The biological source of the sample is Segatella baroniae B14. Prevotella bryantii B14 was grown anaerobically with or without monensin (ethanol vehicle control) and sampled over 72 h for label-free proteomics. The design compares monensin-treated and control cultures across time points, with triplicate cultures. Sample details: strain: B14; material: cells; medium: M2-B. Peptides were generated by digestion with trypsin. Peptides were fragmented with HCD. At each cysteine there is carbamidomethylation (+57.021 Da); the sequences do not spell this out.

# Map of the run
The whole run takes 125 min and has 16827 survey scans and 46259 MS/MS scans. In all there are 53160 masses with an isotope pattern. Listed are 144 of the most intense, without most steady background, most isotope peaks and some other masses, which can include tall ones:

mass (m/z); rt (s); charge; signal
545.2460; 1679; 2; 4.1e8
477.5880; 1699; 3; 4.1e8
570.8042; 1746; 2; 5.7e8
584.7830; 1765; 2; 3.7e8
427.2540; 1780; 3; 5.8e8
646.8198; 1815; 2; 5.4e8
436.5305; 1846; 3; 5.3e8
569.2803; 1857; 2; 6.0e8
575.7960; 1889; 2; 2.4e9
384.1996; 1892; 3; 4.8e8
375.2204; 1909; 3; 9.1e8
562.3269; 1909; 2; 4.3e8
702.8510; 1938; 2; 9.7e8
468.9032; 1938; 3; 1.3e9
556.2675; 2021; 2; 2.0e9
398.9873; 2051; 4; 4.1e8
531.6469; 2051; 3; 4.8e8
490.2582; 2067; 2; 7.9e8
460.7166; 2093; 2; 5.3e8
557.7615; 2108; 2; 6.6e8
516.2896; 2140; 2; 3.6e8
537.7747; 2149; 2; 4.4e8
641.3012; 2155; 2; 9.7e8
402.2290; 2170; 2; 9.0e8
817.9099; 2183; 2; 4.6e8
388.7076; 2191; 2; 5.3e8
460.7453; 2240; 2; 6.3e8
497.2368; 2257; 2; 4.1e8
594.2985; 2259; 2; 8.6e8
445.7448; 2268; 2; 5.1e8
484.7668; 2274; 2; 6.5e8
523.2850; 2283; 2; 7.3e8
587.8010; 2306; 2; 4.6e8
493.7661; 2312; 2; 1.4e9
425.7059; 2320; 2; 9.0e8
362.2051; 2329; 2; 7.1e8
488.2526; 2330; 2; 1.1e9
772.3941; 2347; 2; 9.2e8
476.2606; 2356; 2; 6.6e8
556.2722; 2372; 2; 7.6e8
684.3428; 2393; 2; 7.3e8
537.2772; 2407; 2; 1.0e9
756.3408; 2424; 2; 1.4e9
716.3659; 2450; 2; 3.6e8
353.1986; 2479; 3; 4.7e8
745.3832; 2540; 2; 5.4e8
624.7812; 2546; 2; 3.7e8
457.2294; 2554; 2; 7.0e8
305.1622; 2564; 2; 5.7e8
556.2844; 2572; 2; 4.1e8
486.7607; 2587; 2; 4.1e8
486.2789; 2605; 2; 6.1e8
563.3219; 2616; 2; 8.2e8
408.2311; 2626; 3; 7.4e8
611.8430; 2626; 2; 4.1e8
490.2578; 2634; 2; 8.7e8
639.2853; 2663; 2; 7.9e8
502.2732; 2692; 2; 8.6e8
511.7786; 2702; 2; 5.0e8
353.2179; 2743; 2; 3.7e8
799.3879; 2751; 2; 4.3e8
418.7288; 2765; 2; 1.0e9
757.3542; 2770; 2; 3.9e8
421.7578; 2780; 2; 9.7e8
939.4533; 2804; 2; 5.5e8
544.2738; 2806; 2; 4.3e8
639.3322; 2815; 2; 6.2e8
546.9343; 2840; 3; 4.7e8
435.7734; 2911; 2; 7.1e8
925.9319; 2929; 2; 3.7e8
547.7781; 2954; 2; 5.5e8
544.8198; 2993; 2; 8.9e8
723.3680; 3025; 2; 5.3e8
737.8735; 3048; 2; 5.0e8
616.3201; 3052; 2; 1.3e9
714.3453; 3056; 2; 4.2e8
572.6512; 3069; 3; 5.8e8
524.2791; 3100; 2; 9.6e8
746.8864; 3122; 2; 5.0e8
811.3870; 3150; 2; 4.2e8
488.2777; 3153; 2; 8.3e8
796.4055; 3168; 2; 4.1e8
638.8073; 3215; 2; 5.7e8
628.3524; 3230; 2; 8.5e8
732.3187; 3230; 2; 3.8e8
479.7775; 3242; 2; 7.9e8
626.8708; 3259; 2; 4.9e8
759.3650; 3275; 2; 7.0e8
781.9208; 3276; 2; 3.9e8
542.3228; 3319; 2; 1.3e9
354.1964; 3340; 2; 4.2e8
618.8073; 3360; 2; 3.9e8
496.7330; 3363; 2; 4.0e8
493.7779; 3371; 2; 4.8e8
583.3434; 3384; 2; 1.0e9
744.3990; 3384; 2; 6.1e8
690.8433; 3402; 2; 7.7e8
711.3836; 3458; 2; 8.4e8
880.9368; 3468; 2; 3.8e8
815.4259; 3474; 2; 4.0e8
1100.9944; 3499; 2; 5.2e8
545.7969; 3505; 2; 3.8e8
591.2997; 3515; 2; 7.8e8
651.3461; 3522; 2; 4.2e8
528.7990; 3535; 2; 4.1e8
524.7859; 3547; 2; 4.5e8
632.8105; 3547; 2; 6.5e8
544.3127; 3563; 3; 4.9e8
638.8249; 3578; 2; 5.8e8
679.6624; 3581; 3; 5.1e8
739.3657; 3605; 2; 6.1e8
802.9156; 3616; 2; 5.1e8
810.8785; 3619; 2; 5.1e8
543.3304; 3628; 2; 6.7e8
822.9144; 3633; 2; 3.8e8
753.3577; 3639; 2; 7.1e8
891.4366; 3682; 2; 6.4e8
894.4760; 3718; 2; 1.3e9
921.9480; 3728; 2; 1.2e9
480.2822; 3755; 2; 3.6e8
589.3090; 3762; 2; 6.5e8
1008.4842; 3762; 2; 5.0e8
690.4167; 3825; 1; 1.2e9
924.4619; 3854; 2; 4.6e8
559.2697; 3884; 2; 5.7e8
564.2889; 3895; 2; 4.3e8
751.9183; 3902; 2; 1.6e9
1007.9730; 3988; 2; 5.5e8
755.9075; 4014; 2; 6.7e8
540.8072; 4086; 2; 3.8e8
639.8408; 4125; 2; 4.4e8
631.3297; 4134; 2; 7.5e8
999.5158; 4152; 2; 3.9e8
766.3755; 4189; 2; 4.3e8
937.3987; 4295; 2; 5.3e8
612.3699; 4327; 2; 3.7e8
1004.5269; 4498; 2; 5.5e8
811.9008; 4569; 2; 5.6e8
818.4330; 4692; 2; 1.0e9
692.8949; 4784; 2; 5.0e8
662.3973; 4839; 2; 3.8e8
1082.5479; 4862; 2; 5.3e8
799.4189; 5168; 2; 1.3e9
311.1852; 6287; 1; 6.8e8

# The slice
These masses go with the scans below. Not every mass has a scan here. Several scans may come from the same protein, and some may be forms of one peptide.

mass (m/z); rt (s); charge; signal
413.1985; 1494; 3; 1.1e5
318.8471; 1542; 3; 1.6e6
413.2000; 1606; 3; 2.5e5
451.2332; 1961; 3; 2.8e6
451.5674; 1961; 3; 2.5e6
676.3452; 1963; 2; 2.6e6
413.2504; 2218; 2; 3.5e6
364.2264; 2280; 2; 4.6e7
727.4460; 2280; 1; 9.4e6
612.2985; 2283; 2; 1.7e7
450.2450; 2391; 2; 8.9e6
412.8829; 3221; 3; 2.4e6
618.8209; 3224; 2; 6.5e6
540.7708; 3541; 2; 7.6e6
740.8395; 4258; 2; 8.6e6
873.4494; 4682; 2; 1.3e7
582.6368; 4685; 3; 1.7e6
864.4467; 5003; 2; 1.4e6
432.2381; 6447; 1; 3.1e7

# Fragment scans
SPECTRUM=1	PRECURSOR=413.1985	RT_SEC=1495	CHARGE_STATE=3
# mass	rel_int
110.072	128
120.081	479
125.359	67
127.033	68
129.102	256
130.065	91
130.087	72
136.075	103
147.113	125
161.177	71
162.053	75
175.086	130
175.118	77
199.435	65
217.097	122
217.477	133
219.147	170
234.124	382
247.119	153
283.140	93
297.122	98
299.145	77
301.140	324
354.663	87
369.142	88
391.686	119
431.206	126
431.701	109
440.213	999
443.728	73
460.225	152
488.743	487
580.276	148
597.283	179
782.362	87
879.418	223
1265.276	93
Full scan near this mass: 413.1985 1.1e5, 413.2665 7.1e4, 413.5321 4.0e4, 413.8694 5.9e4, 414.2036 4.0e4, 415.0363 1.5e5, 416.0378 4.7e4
Fragment assignments:
- y1 +R, 175.118
- y4 +GNN, 460.225
- y5 +H, 597.283
- y5++, 299.145
- y7 +GQ, 782.362
- y7++, 391.686
- y8 +P, 879.418
- y8++, 440.213
- y9++ +P, 488.743
- y6-NH3++, 354.663
- y8-NH3++, 431.701
- a2, 234.124
- int. PGQ, 283.140
- immonium H, 110.072
- immonium F, 120.081
Possible identities:
- NFPPGQHGNNR - secure
Source protein: Small ribosomal subunit protein uS4 (rpsD, D8E035, Segatella baroniae)

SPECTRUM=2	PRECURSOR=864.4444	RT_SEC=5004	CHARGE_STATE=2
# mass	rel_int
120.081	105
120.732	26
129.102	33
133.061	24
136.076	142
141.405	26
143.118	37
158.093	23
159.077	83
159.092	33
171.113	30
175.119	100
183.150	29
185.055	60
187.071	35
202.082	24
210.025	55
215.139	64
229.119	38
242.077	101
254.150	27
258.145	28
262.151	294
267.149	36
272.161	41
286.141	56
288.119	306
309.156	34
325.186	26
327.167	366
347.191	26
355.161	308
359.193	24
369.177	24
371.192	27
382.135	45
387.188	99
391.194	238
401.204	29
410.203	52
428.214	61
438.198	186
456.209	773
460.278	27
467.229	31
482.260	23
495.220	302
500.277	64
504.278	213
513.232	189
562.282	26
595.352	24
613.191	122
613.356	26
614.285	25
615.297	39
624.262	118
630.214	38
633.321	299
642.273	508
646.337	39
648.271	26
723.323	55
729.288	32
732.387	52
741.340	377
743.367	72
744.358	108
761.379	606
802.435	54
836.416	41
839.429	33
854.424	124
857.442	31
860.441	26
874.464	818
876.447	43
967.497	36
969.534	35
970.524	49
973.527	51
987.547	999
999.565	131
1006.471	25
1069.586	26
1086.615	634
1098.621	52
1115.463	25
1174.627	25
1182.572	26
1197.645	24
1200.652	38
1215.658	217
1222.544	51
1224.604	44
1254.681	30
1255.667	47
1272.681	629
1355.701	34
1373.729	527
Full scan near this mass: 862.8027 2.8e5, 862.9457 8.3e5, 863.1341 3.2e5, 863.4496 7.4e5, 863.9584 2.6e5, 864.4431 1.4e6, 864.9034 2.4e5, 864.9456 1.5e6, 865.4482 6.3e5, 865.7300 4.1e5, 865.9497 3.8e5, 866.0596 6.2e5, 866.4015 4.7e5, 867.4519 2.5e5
Fragment assignments:
- y1 +R, 175.119
- y2 +S, 262.151
- y3 +E, 391.194
- y4 +L, 504.278
- y5 +E, 633.321
- y6 +Q, 761.379
- y7 +L, 874.464
- y8 +L, 987.547
- y9 +V, 1086.615
- y10 +E, 1215.658
- y11 +G, 1272.681
- y12 +T, 1373.729
- b2 +SD(-18.01), 185.055
- b3 +G, 242.077
- b4 +I, 355.161
- b5 +T, 456.209
- b6 +G, 513.232
- b7 +E, 642.273
- b8 +V, 741.340
- b9 +L, 854.424
- b12 +LQE, 1224.604
- y1-NH3, 158.093
- y6-H2O, 743.367
- y6-NH3, 744.358
- y7-NH3, 857.442
- y8-H2O, 969.534
- y8-NH3, 970.524
- y9-NH3, 1069.586
- y10-H2O, 1197.645
- b5-H2O, 438.198
- b6-H2O, 495.220
- b7-H2O, 624.262
- b9-H2O, 836.416
- a4, 327.167
- a5, 428.214
- int. GI-CO, 143.118
- int. TG, 159.077
- int. GI, 171.113
- int. GE, 187.071
- int. IT, 215.139
- int. EV, 229.119
- int. GIT-H2O, 254.150
- int. GIT, 272.161
- int. GEV, 286.141
- int. TGE, 288.119
- int. D(-18.01)GIT, 369.177
- int. LQE, 371.192
- int. TGEV, 387.188
- int. ITGE, 401.204
Possible identities:
- SD(-18.01)GITGEVLLQELESR - uncertain
- S(-18.01)DGITGEVLLQELESR - outside chance
Source protein: Small ribosomal subunit protein uS4 (rpsD, D8E035, Segatella baroniae)

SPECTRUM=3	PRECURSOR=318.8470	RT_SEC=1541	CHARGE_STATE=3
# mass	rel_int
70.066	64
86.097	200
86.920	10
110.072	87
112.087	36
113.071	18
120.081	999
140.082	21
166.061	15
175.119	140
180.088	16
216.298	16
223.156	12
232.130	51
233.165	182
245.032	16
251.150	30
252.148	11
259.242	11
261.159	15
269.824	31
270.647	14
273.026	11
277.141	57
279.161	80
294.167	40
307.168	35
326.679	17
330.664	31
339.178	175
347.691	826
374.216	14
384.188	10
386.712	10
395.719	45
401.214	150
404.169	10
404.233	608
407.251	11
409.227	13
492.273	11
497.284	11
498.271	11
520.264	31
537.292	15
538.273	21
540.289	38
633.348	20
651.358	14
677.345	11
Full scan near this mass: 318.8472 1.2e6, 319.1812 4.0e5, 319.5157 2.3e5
Fragment assignments:
- y1 +R, 175.119
- y3 +PE, 401.214
- y4++ +R, 279.161
- y5++ +H, 347.691
- y5+++, 232.130
- y6++ +L, 404.233
- y6+++, 269.824
- b2 +FL, 261.159
- y3-NH3, 384.188
- y4-NH3, 540.289
- y4-NH3++, 270.647
- y5-NH3, 677.345
- y5-NH3++, 339.178
- y6-NH3++, 395.719
- b4-NH3, 537.292
- a2, 233.165
- int. LH-CO, 223.156
- int. LH, 251.150
- int. HR, 294.167
- int. LHR, 407.251
- int. HRPE, 520.264
- immonium P, 70.066
- immonium L/I, 86.097
- immonium H, 110.072
- immonium R-NH3, 112.087
- immonium F, 120.081
Possible identities:
- FLHRPER - secure
Source protein: Small ribosomal subunit protein uS4 (rpsD, D8E035, Segatella baroniae)

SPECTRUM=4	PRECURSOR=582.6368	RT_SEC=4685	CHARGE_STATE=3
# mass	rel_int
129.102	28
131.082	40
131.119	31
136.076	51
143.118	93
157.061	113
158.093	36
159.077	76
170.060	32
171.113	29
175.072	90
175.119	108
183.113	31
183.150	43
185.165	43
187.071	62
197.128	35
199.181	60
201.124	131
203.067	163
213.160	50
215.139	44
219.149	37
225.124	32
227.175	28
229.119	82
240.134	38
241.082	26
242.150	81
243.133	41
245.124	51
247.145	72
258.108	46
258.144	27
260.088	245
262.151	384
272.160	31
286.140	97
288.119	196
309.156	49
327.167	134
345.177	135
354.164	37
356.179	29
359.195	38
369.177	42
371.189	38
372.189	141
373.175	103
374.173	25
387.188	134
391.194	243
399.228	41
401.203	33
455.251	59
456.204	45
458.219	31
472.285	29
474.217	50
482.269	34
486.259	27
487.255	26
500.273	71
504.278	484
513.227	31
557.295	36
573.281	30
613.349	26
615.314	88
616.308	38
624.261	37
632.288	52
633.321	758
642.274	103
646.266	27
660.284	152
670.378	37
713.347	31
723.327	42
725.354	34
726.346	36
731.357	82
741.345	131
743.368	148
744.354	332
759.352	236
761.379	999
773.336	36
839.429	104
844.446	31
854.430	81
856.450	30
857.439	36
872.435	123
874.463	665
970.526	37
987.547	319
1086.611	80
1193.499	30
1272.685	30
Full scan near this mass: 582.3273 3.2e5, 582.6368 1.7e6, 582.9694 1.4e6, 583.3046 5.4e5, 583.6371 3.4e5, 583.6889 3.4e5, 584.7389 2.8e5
Fragment assignments:
- y1 +R, 175.119
- y2 +S, 262.151
- y3 +E, 391.194
- y4 +L, 504.278
- y5 +E, 633.321
- y6 +Q, 761.379
- y7 +L, 874.463
- y8 +L, 987.547
- y9 +V, 1086.611
- y11 +GE, 1272.685
- b2 +SD, 203.067
- b3 +G, 260.088
- b4 +I, 373.175
- b5 +T, 474.217
- b7 +GE, 660.284
- b8 +V, 759.352
- b9 +L, 872.435
- y1-NH3, 158.093
- y2-NH3, 245.124
- y4-NH3, 487.255
- y5-H2O, 615.314
- y6-H2O, 743.368
- y6-NH3, 744.354
- y6-H2O++, 372.189
- y7-H2O, 856.450
- y7-NH3, 857.439
- y8-NH3, 970.526
- b6-H2O, 513.227
- b7-H2O, 642.274
- b8-H2O, 741.345
- b9-H2O, 854.430
- a2, 175.072
- a4, 345.177
- a7, 632.288
- a8, 731.357
- a9, 844.446
- int. TG-CO, 131.082
- int. GI-CO, 143.118
- int. TG, 159.077
- int. GI, 171.113
- int. VL-CO, 185.165
- int. GE, 187.071
- int. IT-H2O, 197.128
- int. LL-CO, 199.181
- int. EV-CO, 201.124
- int. VL, 213.160
- int. IT, 215.139
- int. EL-H2O, 225.124
- int. LL, 227.175
- int. EV, 229.119
- int. LQ, 242.150
- int. EL, 243.133
- int. QE, 258.108
- int. GIT, 272.160
- int. DGI, 286.140
- int. TGE, 288.119
- int. DGIT, 387.188
- int. ITGE, 401.203
Possible identities:
- SDGITGEVLLQELESR - secure
Source protein: Small ribosomal subunit protein uS4 (rpsD, D8E035, Segatella baroniae)

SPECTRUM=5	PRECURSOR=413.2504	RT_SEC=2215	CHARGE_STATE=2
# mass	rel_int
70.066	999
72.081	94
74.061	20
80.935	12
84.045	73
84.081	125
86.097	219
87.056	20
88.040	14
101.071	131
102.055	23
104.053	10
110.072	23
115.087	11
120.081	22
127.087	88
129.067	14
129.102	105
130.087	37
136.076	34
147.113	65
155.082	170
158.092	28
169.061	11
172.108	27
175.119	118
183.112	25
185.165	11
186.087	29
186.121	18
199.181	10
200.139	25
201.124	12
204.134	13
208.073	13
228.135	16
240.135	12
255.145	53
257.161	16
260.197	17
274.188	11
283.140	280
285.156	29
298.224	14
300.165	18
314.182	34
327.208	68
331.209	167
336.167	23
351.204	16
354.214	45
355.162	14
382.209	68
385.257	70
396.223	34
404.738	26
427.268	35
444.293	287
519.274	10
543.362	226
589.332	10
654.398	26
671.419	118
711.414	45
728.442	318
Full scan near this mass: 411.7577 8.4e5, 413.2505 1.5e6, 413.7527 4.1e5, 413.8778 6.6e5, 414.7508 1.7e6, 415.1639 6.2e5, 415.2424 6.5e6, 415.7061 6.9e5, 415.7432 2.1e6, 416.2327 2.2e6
Fragment assignments:
- y1 +R, 175.119
- y2 +V, 274.188
- y3 +G, 331.209
- y4 +I, 444.293
- y5 +V, 543.362
- y6 +Q, 671.419
- y7 +G, 728.442
- b2 +PG, 155.082
- b3 +Q, 283.140
- b4 +V, 382.209
- y1-NH3, 158.092
- y2-NH3, 257.161
- y3-NH3, 314.182
- y4-NH3, 427.268
- y6-NH3, 654.398
- y7-NH3, 711.414
- a2, 127.087
- a3, 255.145
- a4, 354.214
- parent-NH3++, 404.738
- int. GQ, 186.087
- int. QV-CO, 200.139
- int. QV, 228.135
- int. GQV, 285.156
- immonium P, 70.066
- immonium V, 72.081
- immonium Q-NH3, 84.045
- immonium L/I, 86.097
- immonium Q, 101.071
Possible identities:
- PGQVIGVR - secure
Source protein: Small ribosomal subunit protein uS4 (rpsD, D8E035, Segatella baroniae)

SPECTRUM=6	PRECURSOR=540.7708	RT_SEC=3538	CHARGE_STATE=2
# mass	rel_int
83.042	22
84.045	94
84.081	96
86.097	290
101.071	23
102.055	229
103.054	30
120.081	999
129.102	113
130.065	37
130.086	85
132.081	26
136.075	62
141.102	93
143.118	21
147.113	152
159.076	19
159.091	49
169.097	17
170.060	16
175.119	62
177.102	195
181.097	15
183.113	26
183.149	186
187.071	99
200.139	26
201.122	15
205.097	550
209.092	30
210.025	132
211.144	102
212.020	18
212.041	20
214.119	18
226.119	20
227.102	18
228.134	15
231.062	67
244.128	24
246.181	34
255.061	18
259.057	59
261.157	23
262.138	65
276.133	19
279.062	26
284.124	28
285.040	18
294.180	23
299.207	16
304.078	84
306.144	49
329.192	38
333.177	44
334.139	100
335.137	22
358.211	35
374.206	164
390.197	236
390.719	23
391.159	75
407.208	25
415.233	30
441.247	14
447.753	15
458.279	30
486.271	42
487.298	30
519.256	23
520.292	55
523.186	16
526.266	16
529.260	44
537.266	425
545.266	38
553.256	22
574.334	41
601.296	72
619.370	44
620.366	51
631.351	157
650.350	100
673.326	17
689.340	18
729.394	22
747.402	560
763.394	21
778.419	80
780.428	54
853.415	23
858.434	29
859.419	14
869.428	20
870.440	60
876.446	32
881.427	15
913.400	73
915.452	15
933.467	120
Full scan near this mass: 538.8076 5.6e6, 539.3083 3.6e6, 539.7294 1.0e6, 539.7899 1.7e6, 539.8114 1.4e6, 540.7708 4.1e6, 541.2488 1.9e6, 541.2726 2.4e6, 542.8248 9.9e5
Fragment assignments:
- y1 +K, 147.113
- y2 +D, 262.138
- y3 +A, 333.177
- y4 +G, 390.197
- y5 +F, 537.266
- y6 +I, 650.350
- y7 +P, 747.402
- y7++, 374.206
- y8 +E, 876.446
- y9 +G, 933.467
- b2 +FG, 205.097
- b3 +E, 334.139
- y1-H2O, 129.102
- y1-NH3, 130.086
- y2-H2O, 244.128
- y5-H2O, 519.256
- y7-H2O, 729.394
- y8-H2O, 858.434
- y8-NH3, 859.419
- y9-H2O, 915.452
- b5-H2O, 526.266
- a2, 177.102
- a3, 306.144
- int. GE-CO, 159.076
- int. PI-CO, 183.149
- int. GE, 187.071
- int. EP-H2O, 209.092
- int. PI, 211.144
- int. EP, 227.102
- int. IF, 261.157
- int. FGA, 276.133
- int. GEP, 284.124
- int. PIF, 358.211
- int. FGAD, 391.159
- int. PIFG, 415.233
- int. PIFGA, 486.271
- int. PIFGAD, 601.296
- immonium E-H2O, 84.045
- immonium K-NH3, 84.081
- immonium L/I, 86.097
- immonium E, 102.055
- immonium F, 120.081
Possible identities:
- FGEPIFGADK - secure
Source protein: Small ribosomal subunit protein uS4 (rpsD, D8E035, Segatella baroniae)

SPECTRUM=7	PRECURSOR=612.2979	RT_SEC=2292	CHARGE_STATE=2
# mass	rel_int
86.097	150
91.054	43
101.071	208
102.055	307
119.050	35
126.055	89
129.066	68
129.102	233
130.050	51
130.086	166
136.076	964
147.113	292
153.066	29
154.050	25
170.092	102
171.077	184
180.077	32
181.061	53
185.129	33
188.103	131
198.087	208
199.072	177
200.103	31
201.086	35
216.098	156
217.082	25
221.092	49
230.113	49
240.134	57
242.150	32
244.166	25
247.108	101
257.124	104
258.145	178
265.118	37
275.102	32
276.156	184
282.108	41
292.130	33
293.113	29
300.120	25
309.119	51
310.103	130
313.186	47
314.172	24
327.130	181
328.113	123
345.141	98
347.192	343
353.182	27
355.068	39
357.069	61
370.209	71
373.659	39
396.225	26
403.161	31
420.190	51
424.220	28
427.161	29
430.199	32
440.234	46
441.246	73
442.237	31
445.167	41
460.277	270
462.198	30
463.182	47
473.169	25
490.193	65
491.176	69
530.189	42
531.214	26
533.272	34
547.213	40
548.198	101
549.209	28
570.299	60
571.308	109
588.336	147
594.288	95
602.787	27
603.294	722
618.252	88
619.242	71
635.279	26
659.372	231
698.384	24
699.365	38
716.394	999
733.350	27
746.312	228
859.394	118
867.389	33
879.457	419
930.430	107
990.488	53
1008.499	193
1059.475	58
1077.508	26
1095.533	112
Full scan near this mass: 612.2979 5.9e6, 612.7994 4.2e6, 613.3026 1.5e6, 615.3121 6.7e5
Fragment assignments:
- y1 +K, 147.113
- y2 +E, 276.156
- y3 +A, 347.192
- y4 +L, 460.277
- y5 +Q, 588.336
- y6 +A, 659.372
- y7 +G, 716.394
- y8 +Y, 879.457
- y8++, 440.234
- y9 +E, 1008.499
- y10 +S, 1095.533
- b2 +QS, 216.098
- b3 +E, 345.141
- y1-H2O, 129.102
- y1-NH3, 130.086
- y2-H2O, 258.145
- y5-NH3, 571.308
- y7-H2O, 698.384
- y7-NH3, 699.365
- y9-H2O, 990.488
- b2-H2O, 198.087
- b2-NH3, 199.072
- b3-H2O, 327.130
- b3-NH3, 328.113
- b4-H2O, 490.193
- b4-NH3, 491.176
- b5-H2O, 547.213
- b5-NH3, 548.198
- b6-H2O, 618.252
- b7-H2O, 746.312
- b8-H2O, 859.394
- b9-H2O, 930.430
- b10-H2O, 1059.475
- a1, 101.071
- a2, 188.103
- parent-H2O++, 603.294
- int. GA, 129.066
- int. LA, 185.129
- int. AQ, 200.103
- int. AE, 201.086
- int. SE, 217.082
- int. YG, 221.092
- int. QL, 242.150
- int. GAQ, 257.124
- int. EY-CO, 265.118
- int. EY-H2O, 275.102
- int. YGA, 292.130
- int. EY, 293.113
- int. AQL, 313.186
- int. LAE, 314.172
- int. GAQL, 370.209
- int. YGAQ, 420.190
- immonium L/I, 86.097
- immonium E, 102.055
- immonium Y, 136.076
Possible identities:
- QSEYGAQLAEK - secure
Source protein: Small ribosomal subunit protein uS4 (rpsD, D8E035, Segatella baroniae)

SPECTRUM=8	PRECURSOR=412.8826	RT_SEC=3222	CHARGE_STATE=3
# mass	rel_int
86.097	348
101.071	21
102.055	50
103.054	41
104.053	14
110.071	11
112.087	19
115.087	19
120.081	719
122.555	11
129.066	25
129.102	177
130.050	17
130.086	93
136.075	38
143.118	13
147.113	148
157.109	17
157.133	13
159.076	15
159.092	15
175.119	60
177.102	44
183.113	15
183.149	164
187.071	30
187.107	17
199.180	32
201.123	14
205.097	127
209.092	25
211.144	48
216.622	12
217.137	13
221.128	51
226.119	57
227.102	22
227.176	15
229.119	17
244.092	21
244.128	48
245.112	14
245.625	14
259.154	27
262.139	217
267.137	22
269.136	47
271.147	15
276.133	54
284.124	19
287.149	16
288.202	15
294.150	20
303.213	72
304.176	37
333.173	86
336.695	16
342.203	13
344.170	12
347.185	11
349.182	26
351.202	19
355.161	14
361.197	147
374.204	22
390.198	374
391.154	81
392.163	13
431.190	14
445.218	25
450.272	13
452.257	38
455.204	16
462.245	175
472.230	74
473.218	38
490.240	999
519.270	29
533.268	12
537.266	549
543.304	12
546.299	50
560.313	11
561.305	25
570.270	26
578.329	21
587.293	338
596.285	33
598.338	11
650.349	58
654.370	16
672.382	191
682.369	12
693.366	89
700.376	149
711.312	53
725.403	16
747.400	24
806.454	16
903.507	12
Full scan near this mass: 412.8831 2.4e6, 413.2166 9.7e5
Relative to scan 6, the neutral mass is about 156.10 Da heavier. Shared peaks include that scan's y1, y2, y3, y4, y5, y6, y7 and y7++. Shifted by that mass: scan 6's b2 to 361.197 (b3 here), b3 to 490.240 (b4 here).
Fragment assignments:
- y1 +K, 147.113
- y2 +D, 262.139
- y3 +A, 333.173
- y4 +G, 390.198
- y5 +F, 537.266
- y5++, 269.136
- y6 +I, 650.349
- y7 +P, 747.400
- y7++, 374.204
- b2 +RF, 304.176
- b3 +G, 361.197
- b4 +E, 490.240
- b4++, 245.625
- b5 +P, 587.293
- b5++, 294.150
- b6 +I, 700.376
- y1-H2O, 129.102
- y1-NH3, 130.086
- y2-H2O, 244.128
- y2-NH3, 245.112
- b2-NH3, 287.149
- b3-NH3, 344.170
- b4-H2O, 472.230
- b4-NH3, 473.218
- b5-NH3, 570.270
- b6-H2O, 682.369
- a4, 462.245
- a6, 672.382
- int. GA-CO, 101.071
- int. GA, 129.066
- int. GE-CO, 159.076
- int. FG-CO, 177.102
- int. PI-CO, 183.149
- int. GE, 187.071
- int. FG, 205.097
- int. EP-H2O, 209.092
- int. PI, 211.144
- int. EP, 227.102
- int. GAD, 244.092
- int. FGA, 276.133
- int. GEP, 284.124
- int. FGEP, 431.190
- immonium L/I, 86.097
- immonium E, 102.055
- immonium R-NH3, 112.087
- immonium F, 120.081
Possible identities:
- RFGEPIFGADK - secure
Source protein: Small ribosomal subunit protein uS4 (rpsD, D8E035, Segatella baroniae)
Probably mixed in: TFQVGFK/2 at m/z 413.73, with y3 351.202, y4 450.272, b5 533.268, y5 578.329

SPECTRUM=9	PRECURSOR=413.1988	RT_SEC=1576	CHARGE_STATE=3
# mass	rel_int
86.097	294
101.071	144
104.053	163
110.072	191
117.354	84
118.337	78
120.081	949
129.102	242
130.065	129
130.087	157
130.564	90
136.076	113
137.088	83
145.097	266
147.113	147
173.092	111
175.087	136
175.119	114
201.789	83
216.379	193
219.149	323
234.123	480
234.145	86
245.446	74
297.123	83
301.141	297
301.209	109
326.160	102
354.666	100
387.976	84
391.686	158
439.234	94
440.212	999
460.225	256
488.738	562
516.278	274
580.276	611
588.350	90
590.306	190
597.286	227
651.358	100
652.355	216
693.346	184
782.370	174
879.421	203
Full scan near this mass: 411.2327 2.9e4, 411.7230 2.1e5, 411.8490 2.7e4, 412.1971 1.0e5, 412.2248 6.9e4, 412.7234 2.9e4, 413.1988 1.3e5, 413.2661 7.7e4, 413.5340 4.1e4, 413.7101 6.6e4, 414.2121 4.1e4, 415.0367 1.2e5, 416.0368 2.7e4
The same precursor as scan 1. Shared peaks include scan 1's y1, y4, y5, y7, y7++, y8, y8++ and y9++.
Fragment assignments:
- y1 +R, 175.119
- y4 +GNN, 460.225
- y5 +H, 597.286
- y7 +GQ, 782.370
- y7++, 391.686
- y8 +P, 879.421
- y8++, 440.212
- y9++ +P, 488.738
- y9+++, 326.160
- y6-NH3++, 354.666
- a2, 234.123
- immonium Q, 101.071
- immonium H, 110.072
- immonium F, 120.081
Possible identities:
- NFPPGQHGNNR - secure
Source protein: Small ribosomal subunit protein uS4 (rpsD, D8E035, Segatella baroniae)

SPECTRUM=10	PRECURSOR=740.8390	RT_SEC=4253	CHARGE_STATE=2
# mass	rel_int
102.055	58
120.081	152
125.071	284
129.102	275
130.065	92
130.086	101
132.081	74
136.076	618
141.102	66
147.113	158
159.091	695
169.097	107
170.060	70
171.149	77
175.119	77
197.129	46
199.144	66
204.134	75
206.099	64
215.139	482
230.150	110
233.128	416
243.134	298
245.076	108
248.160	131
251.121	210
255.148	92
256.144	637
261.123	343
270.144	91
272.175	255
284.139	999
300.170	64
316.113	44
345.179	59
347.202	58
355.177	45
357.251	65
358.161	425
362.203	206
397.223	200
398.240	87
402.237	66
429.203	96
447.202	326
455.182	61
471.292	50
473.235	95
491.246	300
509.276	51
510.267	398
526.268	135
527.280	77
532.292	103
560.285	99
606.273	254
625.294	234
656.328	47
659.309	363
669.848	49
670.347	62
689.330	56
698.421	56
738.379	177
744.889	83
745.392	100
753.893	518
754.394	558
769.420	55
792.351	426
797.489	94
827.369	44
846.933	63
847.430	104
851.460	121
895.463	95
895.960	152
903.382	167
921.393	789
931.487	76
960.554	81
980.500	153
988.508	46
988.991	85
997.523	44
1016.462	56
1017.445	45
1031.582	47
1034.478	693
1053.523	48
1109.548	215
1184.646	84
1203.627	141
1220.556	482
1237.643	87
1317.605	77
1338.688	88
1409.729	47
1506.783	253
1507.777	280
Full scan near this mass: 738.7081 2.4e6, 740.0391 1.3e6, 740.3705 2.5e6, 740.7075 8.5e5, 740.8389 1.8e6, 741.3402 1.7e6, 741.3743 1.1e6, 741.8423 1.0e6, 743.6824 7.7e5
Fragment assignments:
- y1 +K, 147.113
- y2 +T, 248.160
- y3 +N, 362.203
- y4 +E, 491.246
- y5 +D, 606.273
- y6 +W, 792.351
- y7 +E, 921.393
- y8 +I, 1034.478
- y9 +W, 1220.556
- y10 +P, 1317.605
- y10++, 659.309
- b2 +YP, 261.123
- b3 +W, 447.202
- b4 +I, 560.285
- b5 +E, 689.330
- y1-H2O, 129.102
- y1-NH3, 130.086
- y2-H2O, 230.150
- y3-NH3, 345.179
- y4-H2O, 473.235
- y7-H2O, 903.382
- y8-H2O, 1016.462
- y8-NH3, 1017.445
- a2, 233.128
- a4, 532.292
- int. PWI, 397.223
- int. PWIE, 526.268
- int. PWIEWD, 827.369
- immonium E, 102.055
- immonium Y, 136.076
- immonium W, 159.091
Possible identities:
- YPWIEWDENTK - secure
Source protein: Small ribosomal subunit protein uS4 (rpsD, D8E035, Segatella baroniae)
Probably mixed in: LEDAPWPATKEELIDYATR/3 at m/z 740.04, with y1 175.119, b2 243.134, y3 347.202, b3 358.161, y4 510.267, y5 625.294, y6 738.379, y7 851.460, y8 980.500, y9 1109.548, y10 1237.643, y11 1338.688, y12 1409.729, y13 1506.783

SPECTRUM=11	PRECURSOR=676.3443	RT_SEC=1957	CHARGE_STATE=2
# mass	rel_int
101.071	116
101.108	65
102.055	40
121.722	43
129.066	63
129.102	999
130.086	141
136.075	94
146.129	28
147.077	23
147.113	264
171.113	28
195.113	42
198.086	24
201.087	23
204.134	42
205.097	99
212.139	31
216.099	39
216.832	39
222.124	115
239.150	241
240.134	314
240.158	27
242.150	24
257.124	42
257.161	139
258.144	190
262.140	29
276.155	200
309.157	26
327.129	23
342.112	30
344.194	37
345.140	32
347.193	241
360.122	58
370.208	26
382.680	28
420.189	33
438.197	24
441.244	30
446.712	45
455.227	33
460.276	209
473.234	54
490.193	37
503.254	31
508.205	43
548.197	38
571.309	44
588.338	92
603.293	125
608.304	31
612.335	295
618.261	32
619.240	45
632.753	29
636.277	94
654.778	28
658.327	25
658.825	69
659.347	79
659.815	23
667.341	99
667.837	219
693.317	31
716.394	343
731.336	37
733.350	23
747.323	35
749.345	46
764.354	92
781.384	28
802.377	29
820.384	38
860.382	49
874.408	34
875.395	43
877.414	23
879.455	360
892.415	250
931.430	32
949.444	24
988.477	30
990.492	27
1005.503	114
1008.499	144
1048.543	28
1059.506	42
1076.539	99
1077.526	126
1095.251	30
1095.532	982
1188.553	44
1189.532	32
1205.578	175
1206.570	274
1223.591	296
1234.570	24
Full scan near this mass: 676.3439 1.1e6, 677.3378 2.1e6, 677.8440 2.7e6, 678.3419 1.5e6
Against scan 7, this peptide measures about 128.09 Da heavier. The peaks in common include scan 7's y2, y3, y4, y5, y7, y8, y9 and y10. Shifted by that mass: scan 7's b2 to 344.194 (b3 here), b3 to 473.234 (b4 here).
Fragment assignments:
- y1 +K, 147.113
- y2 +E, 276.155
- y3 +A, 347.193
- y4 +L, 460.276
- y5 +Q, 588.338
- y7 +GA, 716.394
- y8 +Y, 879.455
- y9 +E, 1008.499
- y10 +S, 1095.532
- y11 +Q, 1223.591
- b2 +KQ, 257.161
- b3 +S, 344.194
- b4 +E, 473.234
- b6 +YG, 693.317
- b7 +A, 764.354
- b7++, 382.680
- b8 +Q, 892.415
- b8++, 446.712
- b9 +L, 1005.503
- b9++, 503.254
- b10 +A, 1076.539
- b11 +E, 1205.578
- b11++, 603.293
- y1-H2O, 129.102
- y1-NH3, 130.086
- y2-H2O, 258.144
- y5-NH3, 571.309
- y9-H2O, 990.492
- y10-H2O, 1077.526
- y11-NH3, 1206.570
- b2-H2O, 239.150
- b2-NH3, 240.134
- b4-H2O, 455.227
- b8-H2O, 874.408
- b8-NH3, 875.395
- b8-NH3++, 438.197
- b9-NH3, 988.477
- b10-NH3, 1059.506
- b11-NH3, 1188.553
- a1, 101.108
- a10, 1048.543
- parent-H2O++, 667.341
- parent-NH3++, 667.837
- int. GA, 129.066
- int. QS-H2O, 198.086
- int. AE, 201.087
- int. QS, 216.099
- int. QL, 242.150
- int. GAQ, 257.124
- int. QSE-H2O, 327.129
- int. QSE, 345.140
- int. GAQL, 370.208
- int. YGAQ, 420.189
- int. QSEY, 508.205
- immonium Q, 101.071
- immonium E, 102.055
- immonium Y, 136.075
Possible identities:
- KQSEYGAQLAEK - secure
Source protein: Small ribosomal subunit protein uS4 (rpsD, D8E035, Segatella baroniae)

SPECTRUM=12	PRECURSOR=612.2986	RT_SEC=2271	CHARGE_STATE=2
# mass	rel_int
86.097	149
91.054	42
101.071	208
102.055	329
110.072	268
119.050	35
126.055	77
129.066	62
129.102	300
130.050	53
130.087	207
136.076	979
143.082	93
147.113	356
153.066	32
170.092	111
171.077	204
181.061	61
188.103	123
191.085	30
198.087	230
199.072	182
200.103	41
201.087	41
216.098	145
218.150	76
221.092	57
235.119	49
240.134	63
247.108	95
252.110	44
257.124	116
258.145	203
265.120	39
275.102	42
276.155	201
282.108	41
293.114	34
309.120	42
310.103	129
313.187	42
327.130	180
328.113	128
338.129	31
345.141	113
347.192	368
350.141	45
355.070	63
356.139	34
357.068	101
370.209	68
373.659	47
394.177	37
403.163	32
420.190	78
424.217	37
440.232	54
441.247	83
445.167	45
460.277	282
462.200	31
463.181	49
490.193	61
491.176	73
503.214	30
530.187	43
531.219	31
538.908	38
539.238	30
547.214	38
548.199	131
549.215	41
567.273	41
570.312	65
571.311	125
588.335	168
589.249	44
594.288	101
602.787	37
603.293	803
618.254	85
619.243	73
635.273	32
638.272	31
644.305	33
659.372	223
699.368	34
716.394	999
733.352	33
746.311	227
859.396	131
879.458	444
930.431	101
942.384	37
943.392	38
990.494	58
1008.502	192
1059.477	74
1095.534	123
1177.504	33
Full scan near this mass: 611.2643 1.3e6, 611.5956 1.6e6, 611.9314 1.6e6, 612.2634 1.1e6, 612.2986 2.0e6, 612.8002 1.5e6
Same precursor as scan 7 and at about the same time. The peaks in common include that scan's y4, y5, y6, y7, y8, y8++, y9 and y10.
Fragment assignments:
- y1 +K, 147.113
- y2 +E, 276.155
- y3 +A, 347.192
- y4 +L, 460.277
- y5 +Q, 588.335
- y6 +A, 659.372
- y7 +G, 716.394
- y8 +Y, 879.458
- y8++, 440.232
- y9 +E, 1008.502
- y10 +S, 1095.534
- b2 +QS, 216.098
- b3 +E, 345.141
- y1-H2O, 129.102
- y1-NH3, 130.087
- y2-H2O, 258.145
- y5-NH3, 571.311
- y7-NH3, 699.368
- y9-H2O, 990.494
- b2-H2O, 198.087
- b2-NH3, 199.072
- b3-H2O, 327.130
- b3-NH3, 328.113
- b4-H2O, 490.193
- b4-NH3, 491.176
- b5-H2O, 547.214
- b5-NH3, 548.199
- b6-H2O, 618.254
- b7-H2O, 746.311
- b8-H2O, 859.396
- b9-H2O, 930.431
- b10-H2O, 1059.477
- a1, 101.071
- a2, 188.103
- parent-H2O++, 603.293
- int. GA, 129.066
- int. AQ, 200.103
- int. AE, 201.087
- int. YG, 221.092
- int. GAQ, 257.124
- int. EY-CO, 265.120
- int. EY-H2O, 275.102
- int. EY, 293.114
- int. AQL, 313.187
- int. GAQL, 370.209
- int. YGAQ, 420.190
- immonium L/I, 86.097
- immonium E, 102.055
- immonium Y, 136.076
Possible identities:
- QSEYGAQLAEK - secure
Source protein: Small ribosomal subunit protein uS4 (rpsD, D8E035, Segatella baroniae)

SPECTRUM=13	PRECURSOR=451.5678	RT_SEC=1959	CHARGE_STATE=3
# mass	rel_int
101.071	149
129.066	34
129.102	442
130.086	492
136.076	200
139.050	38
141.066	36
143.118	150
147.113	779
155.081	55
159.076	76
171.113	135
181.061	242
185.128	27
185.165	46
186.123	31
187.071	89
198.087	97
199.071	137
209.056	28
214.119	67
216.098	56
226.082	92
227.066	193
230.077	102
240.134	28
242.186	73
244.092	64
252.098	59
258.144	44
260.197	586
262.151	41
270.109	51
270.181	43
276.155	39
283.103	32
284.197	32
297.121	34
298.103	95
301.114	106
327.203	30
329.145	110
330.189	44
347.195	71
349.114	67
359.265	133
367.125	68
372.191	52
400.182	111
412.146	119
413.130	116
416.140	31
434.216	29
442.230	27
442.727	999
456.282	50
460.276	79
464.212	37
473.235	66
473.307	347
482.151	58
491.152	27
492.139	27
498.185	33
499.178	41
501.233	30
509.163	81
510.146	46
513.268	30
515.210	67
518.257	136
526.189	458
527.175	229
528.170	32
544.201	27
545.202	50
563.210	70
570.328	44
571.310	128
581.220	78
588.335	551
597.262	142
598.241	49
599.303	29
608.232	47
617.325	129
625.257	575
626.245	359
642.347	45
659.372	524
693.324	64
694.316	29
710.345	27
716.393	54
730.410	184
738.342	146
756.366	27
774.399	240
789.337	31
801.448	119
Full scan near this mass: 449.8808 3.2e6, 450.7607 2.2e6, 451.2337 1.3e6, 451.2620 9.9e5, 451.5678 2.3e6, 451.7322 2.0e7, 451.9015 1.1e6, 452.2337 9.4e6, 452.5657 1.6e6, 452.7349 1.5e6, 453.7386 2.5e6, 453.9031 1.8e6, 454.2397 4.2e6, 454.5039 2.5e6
Fragment assignments:
- y1 +K, 147.113
- y2 +E, 276.155
- y3 +A, 347.195
- y4 +L, 460.276
- y5 +Q, 588.335
- y6 +A, 659.372
- y6++, 330.189
- y7 +G, 716.393
- b4, 473.235
- b6 +YG, 693.324
- y1-H2O, 129.102
- y1-NH3, 130.086
- y2-H2O, 258.144
- y5-H2O, 570.328
- y5-NH3, 571.310
- y6-NH3, 642.347
- b2-NH3, 240.134
- int. QLAE, 442.230
- immonium Q, 101.071
- immonium Y, 136.076
Possible identities:
- KQSEYGAQLAEK with an M+1 precursor - secure
Source protein: Small ribosomal subunit protein uS4 (rpsD, D8E035, Segatella baroniae)

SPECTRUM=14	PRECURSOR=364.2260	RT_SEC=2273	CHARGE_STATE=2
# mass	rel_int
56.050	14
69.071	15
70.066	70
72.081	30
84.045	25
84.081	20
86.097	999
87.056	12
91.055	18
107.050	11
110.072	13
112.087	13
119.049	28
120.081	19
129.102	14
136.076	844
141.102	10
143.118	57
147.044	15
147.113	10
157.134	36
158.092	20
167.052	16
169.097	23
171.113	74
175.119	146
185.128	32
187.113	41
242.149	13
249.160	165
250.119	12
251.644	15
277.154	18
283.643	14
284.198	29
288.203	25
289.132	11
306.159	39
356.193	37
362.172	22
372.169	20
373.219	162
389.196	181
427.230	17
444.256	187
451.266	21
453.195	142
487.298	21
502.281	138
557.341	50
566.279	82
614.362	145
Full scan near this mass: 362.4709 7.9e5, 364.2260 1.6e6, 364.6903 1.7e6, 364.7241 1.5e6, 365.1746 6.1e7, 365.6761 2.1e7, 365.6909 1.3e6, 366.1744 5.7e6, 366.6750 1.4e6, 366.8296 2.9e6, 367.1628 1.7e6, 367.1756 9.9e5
Fragment assignments:
- y1 +R, 175.119
- y3 +PT, 373.219
- y4 +A, 444.256
- y5 +I, 557.341
- y6 +G, 614.362
- b2 +LG, 171.113
- b3 +I, 284.198
- y1-NH3, 158.092
- y3-NH3, 356.193
- y4-NH3, 427.230
- a2, 143.118
- int. AP-CO, 141.102
- int. IA-CO, 157.134
- int. AP, 169.097
- int. IA, 185.128
- int. GIA, 242.149
- immonium P, 70.066
- immonium L/I, 86.097
- immonium R-NH3, 112.087
Possible identities:
- LGIAPTR - secure
Source protein: Small ribosomal subunit protein uS4 (rpsD, D8E035, Segatella baroniae)

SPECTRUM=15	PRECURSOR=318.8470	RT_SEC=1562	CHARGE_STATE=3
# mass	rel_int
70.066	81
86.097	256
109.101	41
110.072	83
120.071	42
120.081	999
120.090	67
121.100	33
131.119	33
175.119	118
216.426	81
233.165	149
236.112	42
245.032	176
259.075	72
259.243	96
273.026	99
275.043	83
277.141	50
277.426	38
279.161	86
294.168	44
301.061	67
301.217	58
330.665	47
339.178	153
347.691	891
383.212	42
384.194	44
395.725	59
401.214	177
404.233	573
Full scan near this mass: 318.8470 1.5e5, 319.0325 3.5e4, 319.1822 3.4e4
The same precursor as scan 3 and at about the same time. Shared peaks include that scan's y1, y3, y4++, y5++ and y6++.
Fragment assignments:
- y1 +R, 175.119
- y3 +PE, 401.214
- y4++ +R, 279.161
- y5++ +H, 347.691
- y6++ +L, 404.233
- y5-NH3++, 339.178
- a2, 233.165
- int. HR, 294.168
- immonium P, 70.066
- immonium L/I, 86.097
- immonium H, 110.072
- immonium F, 120.081
Possible identities:
- FLHRPER - secure
Source protein: Small ribosomal subunit protein uS4 (rpsD, D8E035, Segatella baroniae)

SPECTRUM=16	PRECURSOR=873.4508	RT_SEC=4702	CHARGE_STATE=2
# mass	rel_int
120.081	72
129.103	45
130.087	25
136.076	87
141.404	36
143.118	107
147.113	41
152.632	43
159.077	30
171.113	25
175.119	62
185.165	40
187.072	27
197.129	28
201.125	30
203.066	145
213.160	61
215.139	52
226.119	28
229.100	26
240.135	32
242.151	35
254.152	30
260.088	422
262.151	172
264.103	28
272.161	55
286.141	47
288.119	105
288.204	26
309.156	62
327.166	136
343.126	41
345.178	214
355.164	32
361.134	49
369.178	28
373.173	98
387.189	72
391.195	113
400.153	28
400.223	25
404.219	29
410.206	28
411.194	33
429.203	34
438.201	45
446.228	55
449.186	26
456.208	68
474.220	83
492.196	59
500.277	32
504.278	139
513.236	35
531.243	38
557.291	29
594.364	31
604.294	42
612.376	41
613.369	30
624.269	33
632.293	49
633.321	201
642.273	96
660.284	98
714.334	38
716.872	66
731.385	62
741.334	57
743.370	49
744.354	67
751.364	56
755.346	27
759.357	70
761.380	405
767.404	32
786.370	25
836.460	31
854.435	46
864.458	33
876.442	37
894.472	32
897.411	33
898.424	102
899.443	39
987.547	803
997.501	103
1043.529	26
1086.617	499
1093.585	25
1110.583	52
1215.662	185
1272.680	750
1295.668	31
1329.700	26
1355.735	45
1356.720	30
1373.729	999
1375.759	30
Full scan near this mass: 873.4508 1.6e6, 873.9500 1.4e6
The same neutral mass as scan 4, in a different charge state and at about the same time. The peaks in common include scan 4's y2, y3, y4, y5, y6, y8, y9 and y11.
Fragment assignments:
- y1 +R, 175.119
- y2 +S, 262.151
- y3 +E, 391.195
- y4 +L, 504.278
- y5 +E, 633.321
- y6 +Q, 761.380
- y8 +LL, 987.547
- y9 +V, 1086.617
- y10 +E, 1215.662
- y11 +G, 1272.680
- y12 +T, 1373.729
- b2 +SD, 203.066
- b3 +G, 260.088
- b4 +I, 373.173
- b5 +T, 474.220
- b6 +G, 531.243
- b7 +E, 660.284
- b8 +V, 759.357
- y6-H2O, 743.370
- y6-NH3, 744.354
- b4-H2O, 355.164
- b5-H2O, 456.208
- b6-H2O, 513.236
- b7-H2O, 642.273
- a4, 345.178
- a5, 446.228
- a7, 632.293
- int. GI-CO, 143.118
- int. TG, 159.077
- int. GI, 171.113
- int. VL-CO, 185.165
- int. GE, 187.072
- int. IT-H2O, 197.129
- int. VL, 213.160
- int. IT, 215.139
- int. LQ, 242.151
- int. GIT-H2O, 254.152
- int. GIT, 272.161
- int. DGI, 286.141
- int. TGE, 288.119
- int. DGIT, 387.189
Possible identities:
- SDGITGEVLLQELESR - secure
Source protein: Small ribosomal subunit protein uS4 (rpsD, D8E035, Segatella baroniae)

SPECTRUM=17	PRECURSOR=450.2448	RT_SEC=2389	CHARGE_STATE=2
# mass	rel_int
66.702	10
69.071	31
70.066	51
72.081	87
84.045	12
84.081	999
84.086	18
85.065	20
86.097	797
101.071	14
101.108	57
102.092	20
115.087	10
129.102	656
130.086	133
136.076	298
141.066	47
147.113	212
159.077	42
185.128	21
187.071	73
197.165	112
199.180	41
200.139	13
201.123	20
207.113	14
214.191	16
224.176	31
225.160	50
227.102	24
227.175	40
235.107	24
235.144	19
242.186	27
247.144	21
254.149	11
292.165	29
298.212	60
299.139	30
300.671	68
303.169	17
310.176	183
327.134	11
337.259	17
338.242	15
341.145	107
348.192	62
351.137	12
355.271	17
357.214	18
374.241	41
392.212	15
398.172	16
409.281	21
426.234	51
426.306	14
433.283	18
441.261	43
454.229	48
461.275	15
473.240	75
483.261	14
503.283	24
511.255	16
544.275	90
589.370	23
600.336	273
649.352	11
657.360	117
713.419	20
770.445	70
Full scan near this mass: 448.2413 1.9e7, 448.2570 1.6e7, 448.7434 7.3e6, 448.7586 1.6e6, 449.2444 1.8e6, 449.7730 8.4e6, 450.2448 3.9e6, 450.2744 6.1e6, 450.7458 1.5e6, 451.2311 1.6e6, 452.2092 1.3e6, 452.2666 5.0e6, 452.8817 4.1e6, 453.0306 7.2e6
Fragment assignments:
- y1 +K, 147.113
- y3 +NI, 374.241
- y4 +E, 503.283
- y5 +P, 600.336
- y5++, 300.671
- y6 +I, 713.419
- y6++, 357.214
- b2 +AD, 187.071
- y1-H2O, 129.102
- y1-NH3, 130.086
- a2, 159.077
- int. PEN, 341.145
- int. IPEN, 454.229
- immonium P, 70.066
- immonium E-H2O, 84.045
- immonium K-NH3, 84.081
- immonium L/I, 86.097
- immonium K, 101.108
Possible identities:
- ADIPENIK - secure
Source protein: Small ribosomal subunit protein uS4 (rpsD, D8E035, Segatella baroniae)
Probably mixed in: KLIAYYK/2 at m/z 449.77, with b2 242.186, y2 310.176, b3 355.271, b4 426.306, y3 473.240, y4 544.275, b5 589.370, y5 657.360, y6 770.445

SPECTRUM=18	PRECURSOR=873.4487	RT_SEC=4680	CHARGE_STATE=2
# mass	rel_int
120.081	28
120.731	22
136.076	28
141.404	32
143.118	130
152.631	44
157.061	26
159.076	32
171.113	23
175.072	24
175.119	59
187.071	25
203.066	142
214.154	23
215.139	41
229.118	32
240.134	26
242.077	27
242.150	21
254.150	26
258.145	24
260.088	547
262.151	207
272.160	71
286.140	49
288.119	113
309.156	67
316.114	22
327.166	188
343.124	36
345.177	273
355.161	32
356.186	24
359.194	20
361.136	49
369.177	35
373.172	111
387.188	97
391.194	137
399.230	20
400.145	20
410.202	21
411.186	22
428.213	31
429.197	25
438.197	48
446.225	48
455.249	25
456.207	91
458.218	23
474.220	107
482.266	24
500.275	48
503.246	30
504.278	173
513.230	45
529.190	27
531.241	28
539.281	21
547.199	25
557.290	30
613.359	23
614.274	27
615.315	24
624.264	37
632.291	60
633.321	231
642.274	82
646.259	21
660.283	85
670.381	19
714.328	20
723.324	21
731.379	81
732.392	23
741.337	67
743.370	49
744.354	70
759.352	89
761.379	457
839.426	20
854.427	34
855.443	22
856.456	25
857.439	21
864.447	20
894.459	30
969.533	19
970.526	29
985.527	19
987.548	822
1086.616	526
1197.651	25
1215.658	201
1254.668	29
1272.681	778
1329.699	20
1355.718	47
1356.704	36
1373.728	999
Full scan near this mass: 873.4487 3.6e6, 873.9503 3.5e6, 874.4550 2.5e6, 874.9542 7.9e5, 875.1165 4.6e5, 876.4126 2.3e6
Same precursor as scan 16 and at about the same time. The peaks in common include scan 16's y4, y5, y6, y8, y9, y10, y11 and y12.
Fragment assignments:
- y1 +R, 175.119
- y2 +S, 262.151
- y3 +E, 391.194
- y4 +L, 504.278
- y5 +E, 633.321
- y6 +Q, 761.379
- y8 +LL, 987.548
- y9 +V, 1086.616
- y10 +E, 1215.658
- y11 +G, 1272.681
- y12 +T, 1373.728
- b2 +SD, 203.066
- b3 +G, 260.088
- b4 +I, 373.172
- b5 +T, 474.220
- b6 +G, 531.241
- b7 +E, 660.283
- b8 +V, 759.352
- b10 +LL, 985.527
- b13 +QEL, 1355.718
- y5-H2O, 615.315
- y6-H2O, 743.370
- y6-NH3, 744.354
- y7-H2O, 856.456
- y7-NH3, 857.439
- y8-H2O, 969.533
- y8-NH3, 970.526
- y10-H2O, 1197.651
- y11-H2O, 1254.668
- y12-NH3, 1356.704
- b3-H2O, 242.077
- b4-H2O, 355.161
- b5-H2O, 456.207
- b6-H2O, 513.230
- b7-H2O, 642.274
- b8-H2O, 741.337
- b9-H2O, 854.427
- a2, 175.072
- a4, 345.177
- a5, 446.225
- a6, 503.246
- a7, 632.291
- parent-H2O++, 864.447
- int. GI-CO, 143.118
- int. TG, 159.076
- int. GI, 171.113
- int. GE, 187.071
- int. LQ-CO, 214.154
- int. IT, 215.139
- int. EV, 229.118
- int. LQ, 242.150
- int. GIT-H2O, 254.150
- int. GIT, 272.160
- int. DGI, 286.140
- int. TGE, 288.119
- int. DGIT, 387.188
Possible identities:
- SDGITGEVLLQELESR - secure
Source protein: Small ribosomal subunit protein uS4 (rpsD, D8E035, Segatella baroniae)

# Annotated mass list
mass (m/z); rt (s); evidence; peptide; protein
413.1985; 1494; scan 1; NFPPGQHGNNR; rpsD
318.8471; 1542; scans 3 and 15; FLHRPER; rpsD
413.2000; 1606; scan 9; NFPPGQHGNNR; rpsD
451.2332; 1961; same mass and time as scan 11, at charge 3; KQSEYGAQLAEK; rpsD
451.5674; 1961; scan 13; KQSEYGAQLAEK with an M+1 precursor; rpsD
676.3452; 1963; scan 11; KQSEYGAQLAEK; rpsD
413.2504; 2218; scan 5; PGQVIGVR; rpsD
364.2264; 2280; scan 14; LGIAPTR; rpsD
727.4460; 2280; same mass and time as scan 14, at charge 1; LGIAPTR; rpsD
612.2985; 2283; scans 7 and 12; QSEYGAQLAEK; rpsD
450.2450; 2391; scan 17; ADIPENIK; rpsD
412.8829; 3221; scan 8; RFGEPIFGADK; rpsD
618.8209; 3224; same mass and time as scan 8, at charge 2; RFGEPIFGADK; rpsD
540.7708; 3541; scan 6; FGEPIFGADK; rpsD
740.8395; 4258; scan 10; YPWIEWDENTK; rpsD
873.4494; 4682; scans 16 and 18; SDGITGEVLLQELESR; rpsD
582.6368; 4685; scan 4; SDGITGEVLLQELESR; rpsD
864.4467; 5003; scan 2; SD(-18.01)GITGEVLLQELESR (site uncertain); rpsD
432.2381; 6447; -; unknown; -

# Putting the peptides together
- Scans 1, 2, 3, 4, 5, 6, 7, 8, 9, 10, 11, 12, 13, 14, 15, 16, 17 and 18: 11 peptides of Small ribosomal subunit protein uS4 (rpsD, D8E035, Segatella baroniae). These scans cover residues 14-24, 30-40, 43-54, 78-93, 101-107, 135-142, 163-173 and 177-191 of its 202 residues.